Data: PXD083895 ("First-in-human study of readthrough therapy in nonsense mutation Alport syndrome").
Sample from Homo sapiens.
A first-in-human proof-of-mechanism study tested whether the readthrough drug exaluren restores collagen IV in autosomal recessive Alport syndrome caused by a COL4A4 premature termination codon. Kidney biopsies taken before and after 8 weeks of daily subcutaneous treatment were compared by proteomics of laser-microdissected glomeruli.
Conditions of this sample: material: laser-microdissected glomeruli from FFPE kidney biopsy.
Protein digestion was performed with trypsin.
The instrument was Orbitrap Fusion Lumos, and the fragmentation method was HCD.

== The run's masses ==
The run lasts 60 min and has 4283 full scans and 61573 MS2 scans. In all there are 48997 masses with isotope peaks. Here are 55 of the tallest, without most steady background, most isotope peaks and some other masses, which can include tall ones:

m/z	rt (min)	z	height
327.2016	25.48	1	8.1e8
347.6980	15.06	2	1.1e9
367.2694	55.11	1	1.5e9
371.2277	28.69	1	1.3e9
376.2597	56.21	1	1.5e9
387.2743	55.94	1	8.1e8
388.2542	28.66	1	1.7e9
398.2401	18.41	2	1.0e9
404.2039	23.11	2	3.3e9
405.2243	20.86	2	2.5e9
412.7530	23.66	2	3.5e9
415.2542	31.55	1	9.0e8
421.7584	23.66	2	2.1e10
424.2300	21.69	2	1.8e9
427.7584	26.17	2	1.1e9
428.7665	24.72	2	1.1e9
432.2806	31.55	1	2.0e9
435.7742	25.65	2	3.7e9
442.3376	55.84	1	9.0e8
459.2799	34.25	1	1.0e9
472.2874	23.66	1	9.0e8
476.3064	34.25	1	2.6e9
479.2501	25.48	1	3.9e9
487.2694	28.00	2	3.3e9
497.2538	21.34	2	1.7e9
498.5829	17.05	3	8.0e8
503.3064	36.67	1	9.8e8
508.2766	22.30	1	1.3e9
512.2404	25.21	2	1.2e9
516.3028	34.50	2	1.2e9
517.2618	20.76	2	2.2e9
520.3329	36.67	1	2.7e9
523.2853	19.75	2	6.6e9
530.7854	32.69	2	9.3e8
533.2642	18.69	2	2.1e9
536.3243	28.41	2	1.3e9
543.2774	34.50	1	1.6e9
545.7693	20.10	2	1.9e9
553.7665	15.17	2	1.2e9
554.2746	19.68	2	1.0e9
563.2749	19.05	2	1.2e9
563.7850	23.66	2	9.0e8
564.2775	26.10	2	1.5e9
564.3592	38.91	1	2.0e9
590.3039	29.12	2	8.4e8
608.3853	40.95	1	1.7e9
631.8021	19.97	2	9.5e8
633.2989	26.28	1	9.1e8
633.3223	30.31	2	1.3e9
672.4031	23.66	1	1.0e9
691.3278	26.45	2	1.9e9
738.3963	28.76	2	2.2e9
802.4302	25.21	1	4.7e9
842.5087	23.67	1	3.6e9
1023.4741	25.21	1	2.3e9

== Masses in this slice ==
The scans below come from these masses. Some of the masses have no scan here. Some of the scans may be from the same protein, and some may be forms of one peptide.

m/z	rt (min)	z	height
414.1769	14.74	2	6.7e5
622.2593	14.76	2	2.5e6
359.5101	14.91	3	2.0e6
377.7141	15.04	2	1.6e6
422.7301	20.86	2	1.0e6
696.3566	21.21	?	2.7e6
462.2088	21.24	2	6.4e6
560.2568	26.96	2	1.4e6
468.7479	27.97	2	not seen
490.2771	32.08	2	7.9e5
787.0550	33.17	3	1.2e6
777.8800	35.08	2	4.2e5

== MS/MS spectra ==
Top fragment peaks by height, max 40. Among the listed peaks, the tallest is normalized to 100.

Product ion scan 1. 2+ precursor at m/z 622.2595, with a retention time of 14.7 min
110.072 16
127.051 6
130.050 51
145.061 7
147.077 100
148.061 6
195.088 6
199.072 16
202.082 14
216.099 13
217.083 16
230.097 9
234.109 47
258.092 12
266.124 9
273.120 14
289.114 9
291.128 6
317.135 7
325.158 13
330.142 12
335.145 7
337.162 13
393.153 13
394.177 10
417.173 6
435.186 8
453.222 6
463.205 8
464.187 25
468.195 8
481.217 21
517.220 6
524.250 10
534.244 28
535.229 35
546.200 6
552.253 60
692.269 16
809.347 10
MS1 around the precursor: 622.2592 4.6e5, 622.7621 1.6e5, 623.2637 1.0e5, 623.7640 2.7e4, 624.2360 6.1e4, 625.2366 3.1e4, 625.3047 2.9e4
Peptide call: QSHGAAPC(+57.02)SGGSQ
Assignment confidence: 0.99
Peak annotations:
- 147.077: y1
- 234.109: y2
- 291.128: y3
- 435.186: y5
- 692.269: y7
- 216.099: b2
- 481.217: b5
- 552.253: b6
- 325.158: b7²⁺
- 809.347: b8
- 130.050: y1-NH3
- 217.083: y2-NH3
- 273.120: y3-H2O
- 330.142: y4-H2O
- 417.173: y5-H2O
- 199.072: b2-NH3
- 335.145: b3-H2O
- 393.153: b4-NH3
- 463.205: b5-H2O
- 464.187: b5-NH3
- 534.244: b6-H2O
- 535.229: b6-NH3
- 468.195: b10-H2O²⁺
- 453.222: a5
- 127.051: int(SG-H2O)
- 145.061: int(SG)
- 195.088: int(HG)
- 202.082: int(SGG)
- 230.097: int(PC(+57.02)-CO)
- 258.092: int(PC(+57.02))
- 266.124: int(HGA)
- 289.114: int(SGGS)
- 337.162: int(HGAA)
- 546.200: int(PC(+57.02)SGGS)
- 110.072: imm. H

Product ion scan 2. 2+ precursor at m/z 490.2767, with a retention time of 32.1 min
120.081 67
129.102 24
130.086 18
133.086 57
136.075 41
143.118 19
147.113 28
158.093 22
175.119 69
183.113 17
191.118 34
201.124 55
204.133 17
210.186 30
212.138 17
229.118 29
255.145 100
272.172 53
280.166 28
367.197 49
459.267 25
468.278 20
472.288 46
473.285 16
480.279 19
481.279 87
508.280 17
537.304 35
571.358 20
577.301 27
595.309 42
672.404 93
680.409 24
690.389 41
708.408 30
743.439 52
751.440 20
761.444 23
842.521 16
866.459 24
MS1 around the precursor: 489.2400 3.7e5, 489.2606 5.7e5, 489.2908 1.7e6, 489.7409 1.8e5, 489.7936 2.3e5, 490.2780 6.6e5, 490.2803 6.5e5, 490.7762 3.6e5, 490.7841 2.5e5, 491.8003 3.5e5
Peptide call: IDTLGIYGK
Assignment confidence: 0.99
Peak annotations:
- 147.113: y1
- 204.133: y2
- 367.197: y3
- 480.279: y4
- 537.304: y5
- 751.440: y7
- 866.459: y8
- 229.118: b2
- 129.102: y1-H2O
- 130.086: y1-NH3
- 201.124: a2
- 481.279: prec-H2O²⁺
- 136.075: imm. Y

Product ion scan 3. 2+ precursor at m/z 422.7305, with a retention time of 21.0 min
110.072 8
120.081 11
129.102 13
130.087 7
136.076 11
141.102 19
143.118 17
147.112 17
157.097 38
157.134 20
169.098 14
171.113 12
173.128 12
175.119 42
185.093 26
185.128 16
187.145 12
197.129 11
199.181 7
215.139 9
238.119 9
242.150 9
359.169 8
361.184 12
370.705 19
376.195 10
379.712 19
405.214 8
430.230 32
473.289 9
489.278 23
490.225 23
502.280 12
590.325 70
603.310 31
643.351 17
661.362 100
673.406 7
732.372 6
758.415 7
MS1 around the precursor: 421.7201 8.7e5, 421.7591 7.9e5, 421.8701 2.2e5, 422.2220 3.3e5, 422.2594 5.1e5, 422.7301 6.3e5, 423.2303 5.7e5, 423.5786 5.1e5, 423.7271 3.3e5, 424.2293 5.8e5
Peptide call: QLLEEGR
Assignment confidence: 0.80
Peak annotations:
- 175.119: y1
- 361.184: y3
- 490.225: y4
- 603.310: y5
- 242.150: b2

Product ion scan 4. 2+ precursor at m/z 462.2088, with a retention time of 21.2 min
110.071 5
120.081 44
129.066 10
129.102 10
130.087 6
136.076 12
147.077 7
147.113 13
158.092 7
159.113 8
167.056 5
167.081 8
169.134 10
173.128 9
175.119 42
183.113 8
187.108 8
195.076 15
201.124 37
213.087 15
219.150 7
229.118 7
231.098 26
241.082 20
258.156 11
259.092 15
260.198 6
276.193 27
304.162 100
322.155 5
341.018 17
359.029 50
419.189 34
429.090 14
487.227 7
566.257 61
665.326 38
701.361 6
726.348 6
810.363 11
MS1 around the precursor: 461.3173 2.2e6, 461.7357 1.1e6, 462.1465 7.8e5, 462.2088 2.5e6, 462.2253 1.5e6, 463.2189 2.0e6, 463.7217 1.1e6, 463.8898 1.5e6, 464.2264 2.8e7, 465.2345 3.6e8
Peptide call: EEVFDER
Assignment confidence: 0.99
Peak annotations:
- 175.119: y1
- 304.162: y2
- 419.189: y3
- 566.257: y4
- 665.326: y5
- 259.092: b2
- 158.092: y1-NH3
- 241.082: b2-H2O
- 231.098: a2
- 201.124: int(EV-CO)
- 229.118: int(EV)
- 120.081: imm. F

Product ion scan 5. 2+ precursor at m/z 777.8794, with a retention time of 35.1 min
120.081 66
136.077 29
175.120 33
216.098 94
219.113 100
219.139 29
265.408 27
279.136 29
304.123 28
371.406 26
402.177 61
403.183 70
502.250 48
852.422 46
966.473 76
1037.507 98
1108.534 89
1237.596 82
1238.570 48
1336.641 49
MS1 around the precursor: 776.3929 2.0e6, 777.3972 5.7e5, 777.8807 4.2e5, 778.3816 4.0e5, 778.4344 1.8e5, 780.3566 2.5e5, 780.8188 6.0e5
Peptide call: unassigned

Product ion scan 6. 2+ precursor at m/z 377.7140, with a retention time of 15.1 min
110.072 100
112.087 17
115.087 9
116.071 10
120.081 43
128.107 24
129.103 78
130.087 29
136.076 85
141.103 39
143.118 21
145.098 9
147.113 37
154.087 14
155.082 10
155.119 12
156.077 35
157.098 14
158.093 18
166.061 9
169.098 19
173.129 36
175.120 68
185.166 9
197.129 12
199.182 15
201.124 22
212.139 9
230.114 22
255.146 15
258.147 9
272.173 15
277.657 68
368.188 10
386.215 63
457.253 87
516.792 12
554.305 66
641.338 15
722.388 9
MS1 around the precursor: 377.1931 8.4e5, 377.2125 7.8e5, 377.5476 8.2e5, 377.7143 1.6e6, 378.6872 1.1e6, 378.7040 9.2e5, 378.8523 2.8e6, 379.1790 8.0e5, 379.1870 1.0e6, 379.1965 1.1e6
Peptide call: LSPAGGPR
Assignment confidence: 0.99
Peak annotations:
- 175.120: y1
- 272.173: y2
- 386.215: y4
- 457.253: y5
- 554.305: y6
- 277.657: y6²⁺
- 641.338: y7
- 201.124: b2
- 158.093: y1-NH3
- 255.146: y2-NH3
- 173.129: a2
- 112.087: imm. R-NH3

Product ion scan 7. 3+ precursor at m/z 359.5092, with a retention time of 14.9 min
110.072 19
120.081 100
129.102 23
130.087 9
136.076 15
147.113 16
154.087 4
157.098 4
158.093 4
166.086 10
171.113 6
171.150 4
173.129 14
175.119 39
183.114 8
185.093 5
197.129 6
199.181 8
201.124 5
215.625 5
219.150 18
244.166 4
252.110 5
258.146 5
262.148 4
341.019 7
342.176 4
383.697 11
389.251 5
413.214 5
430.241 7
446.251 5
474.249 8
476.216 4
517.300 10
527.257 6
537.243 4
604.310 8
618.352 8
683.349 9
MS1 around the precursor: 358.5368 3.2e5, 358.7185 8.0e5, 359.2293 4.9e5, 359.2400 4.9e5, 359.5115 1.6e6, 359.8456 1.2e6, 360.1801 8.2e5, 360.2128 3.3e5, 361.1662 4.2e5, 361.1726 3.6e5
Peptide call: FVM(+15.99)GVNHEK
Assignment confidence: 0.35
Peak annotations:
- 147.113: y1
- 413.214: y3
- 527.257: y4
- 683.349: y6
- 342.176: y6²⁺
- 129.102: y1-H2O
- 130.087: y1-NH3
- 258.146: y2-H2O
- 219.150: a2
- 157.098: int(GV)
- 252.110: int(NH)
- 110.072: imm. H
- 120.081: imm. F

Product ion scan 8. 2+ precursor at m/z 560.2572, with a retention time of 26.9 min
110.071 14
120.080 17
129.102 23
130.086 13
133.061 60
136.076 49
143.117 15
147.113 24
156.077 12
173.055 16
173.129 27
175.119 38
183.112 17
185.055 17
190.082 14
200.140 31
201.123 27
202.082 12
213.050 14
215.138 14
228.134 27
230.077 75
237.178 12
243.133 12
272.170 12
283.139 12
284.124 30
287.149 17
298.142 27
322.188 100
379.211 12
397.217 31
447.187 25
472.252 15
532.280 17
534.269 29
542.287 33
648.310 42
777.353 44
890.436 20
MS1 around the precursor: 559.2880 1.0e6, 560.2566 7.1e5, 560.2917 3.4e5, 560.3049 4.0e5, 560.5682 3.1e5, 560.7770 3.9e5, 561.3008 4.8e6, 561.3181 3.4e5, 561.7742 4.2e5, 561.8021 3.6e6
Peptide call: DNLENPDFR
Assignment confidence: 0.99
Peak annotations:
- 175.119: y1
- 322.188: y2
- 534.269: y4
- 648.310: y5
- 777.353: y6
- 890.436: y7
- 230.077: b2
- 213.050: b2-NH3
- 202.082: a2
- 120.080: imm. F

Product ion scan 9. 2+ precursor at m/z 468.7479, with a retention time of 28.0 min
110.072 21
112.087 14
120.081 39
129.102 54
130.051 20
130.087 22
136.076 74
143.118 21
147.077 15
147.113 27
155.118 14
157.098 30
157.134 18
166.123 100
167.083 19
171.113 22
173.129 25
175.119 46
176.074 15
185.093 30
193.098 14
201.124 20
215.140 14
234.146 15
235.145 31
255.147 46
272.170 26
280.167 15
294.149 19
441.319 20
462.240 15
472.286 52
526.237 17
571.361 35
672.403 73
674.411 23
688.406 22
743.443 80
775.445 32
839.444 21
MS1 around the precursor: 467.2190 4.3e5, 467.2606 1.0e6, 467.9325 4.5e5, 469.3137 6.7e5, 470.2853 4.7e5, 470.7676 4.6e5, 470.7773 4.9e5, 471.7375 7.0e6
Peptide call: PSLLTMM(+15.99)K
Assignment confidence: 0.90
Not ruled out: PSLLTM(+15.99)MK 0.05
Peak annotations for the first candidate:
- 147.113: y1
- 294.149: y2
- 526.237: y4
- 839.444: y7
- 185.093: b2
- 129.102: y1-H2O
- 130.087: y1-NH3
- 462.240: y4-CH4SO
- 688.406: y6-CH4SO
- 775.445: y7-CH4SO
- 167.083: b2-H2O
- 280.167: b3-H2O
- 157.098: a2

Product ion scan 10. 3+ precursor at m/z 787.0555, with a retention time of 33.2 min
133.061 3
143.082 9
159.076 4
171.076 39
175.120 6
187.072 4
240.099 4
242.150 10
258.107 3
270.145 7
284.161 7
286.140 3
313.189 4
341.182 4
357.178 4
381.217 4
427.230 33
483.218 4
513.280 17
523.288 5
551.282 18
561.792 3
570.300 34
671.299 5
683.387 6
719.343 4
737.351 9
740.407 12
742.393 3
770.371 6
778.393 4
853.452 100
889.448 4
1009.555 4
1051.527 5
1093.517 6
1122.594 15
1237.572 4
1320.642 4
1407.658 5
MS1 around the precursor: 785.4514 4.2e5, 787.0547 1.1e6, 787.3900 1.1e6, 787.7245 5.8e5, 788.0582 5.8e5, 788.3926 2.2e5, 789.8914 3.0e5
Peptide call: GEP(+15.99)GPP(+15.99)GLP(+15.99)GSVGSP(+15.99)GVP(+15.99)GIGPP(+15.99)GAR
Assignment confidence: 0.35
Peak annotations:
- 175.120: y1
- 513.280: y5
- 570.300: y6
- 683.387: y7
- 740.407: y8
- 853.452: y9
- 427.230: y9²⁺
- 1009.555: y11
- 1122.594: y12
- 561.792: y12²⁺
- 187.072: b2
- 737.351: b8
- 1093.517: b12
- 1237.572: b14
- 1407.658: b16
- 719.343: b8-H2O
- 159.076: a2
- 143.082: int(P(+15.99)G-CO)
- 171.076: int(P(+15.99)G)
- 240.099: int(P(+15.99)GS-H2O)
- 258.107: int(P(+15.99)GS)
- 270.145: int(P(+15.99)GV)
- 284.161: int(P(+15.99)GL)
- 341.182: int(GLP(+15.99)G)
- 357.178: int(P(+15.99)GSV)
- 381.217: int(PP(+15.99)GL)
- 551.282: int(P(+15.99)GPP(+15.99)GL)

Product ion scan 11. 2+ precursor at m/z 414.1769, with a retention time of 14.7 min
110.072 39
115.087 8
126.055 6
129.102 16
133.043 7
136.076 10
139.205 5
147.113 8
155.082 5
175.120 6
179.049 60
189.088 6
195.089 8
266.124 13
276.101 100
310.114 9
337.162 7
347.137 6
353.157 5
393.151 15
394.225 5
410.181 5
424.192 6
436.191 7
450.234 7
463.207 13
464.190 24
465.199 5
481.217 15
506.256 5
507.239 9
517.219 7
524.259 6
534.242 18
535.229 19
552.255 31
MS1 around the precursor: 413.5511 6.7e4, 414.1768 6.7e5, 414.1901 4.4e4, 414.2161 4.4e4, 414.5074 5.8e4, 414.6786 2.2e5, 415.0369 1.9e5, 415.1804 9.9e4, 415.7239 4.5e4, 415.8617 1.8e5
Relative to scan 1, this peptide measures about 416.17 Da lighter. The two peak together, so the shorter may have broken off the longer in the ion source. Shared peaks include that scan's b5 and b6. Shifted by that mass: scan 1's y7 to 276.101 (y2 here).
Peptide call: QSHGAAPC(+57.02)
Assignment confidence: 0.99
Peak annotations:
- 179.049: y1
- 276.101: y2
- 347.137: y3
- 353.157: b3
- 410.181: b4
- 481.217: b5
- 552.255: b6
- 393.151: b4-NH3
- 463.207: b5-H2O
- 464.190: b5-NH3
- 534.242: b6-H2O
- 535.229: b6-NH3
- 524.259: a6
- 195.089: int(HG)
- 266.124: int(HGA)
- 337.162: int(HGAA)
- 110.072: imm. H
- 133.043: imm. C(cam)

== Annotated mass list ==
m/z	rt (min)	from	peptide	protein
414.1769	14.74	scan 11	QSHGAAPC(+57.02)	S100A7 (or a close relative)
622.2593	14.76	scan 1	QSHGAAPC(+57.02)SGGSQ	S100A7 (or a close relative)
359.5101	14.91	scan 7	FVM(+15.99)GVNHEK (only a guess)	GAPDH, if the peptide is right
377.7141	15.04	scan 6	LSPAGGPR	NPHS1
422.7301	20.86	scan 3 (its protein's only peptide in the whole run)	QLLEEGR (uncertain)	MAN2B2, if the peptide is right (rests on one peptide)
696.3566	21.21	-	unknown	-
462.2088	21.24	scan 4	EEVFDER	VCL
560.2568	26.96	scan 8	DNLENPDFR	PLCG2
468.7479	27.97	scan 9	PSLLTMM(+15.99)K (site uncertain)	S100A7 (or a close relative)
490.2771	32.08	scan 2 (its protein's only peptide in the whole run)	IDTLGIYGK	LGALS8 (rests on one peptide)
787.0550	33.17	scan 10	GEP(+15.99)GPP(+15.99)GLP(+15.99)GSVGSP(+15.99)GVP(+15.99)GIGPP(+15.99)GAR (only a guess)	COL4A1, if the peptide is right
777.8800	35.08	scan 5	unknown	-

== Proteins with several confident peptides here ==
- Scans 1, 9 and 11: 3 peptides of Protein S100-A7 (S100A7, P31151). These scans cover residues 30-37 and 89-101 of its 101 residues. Each could also come from a close relative.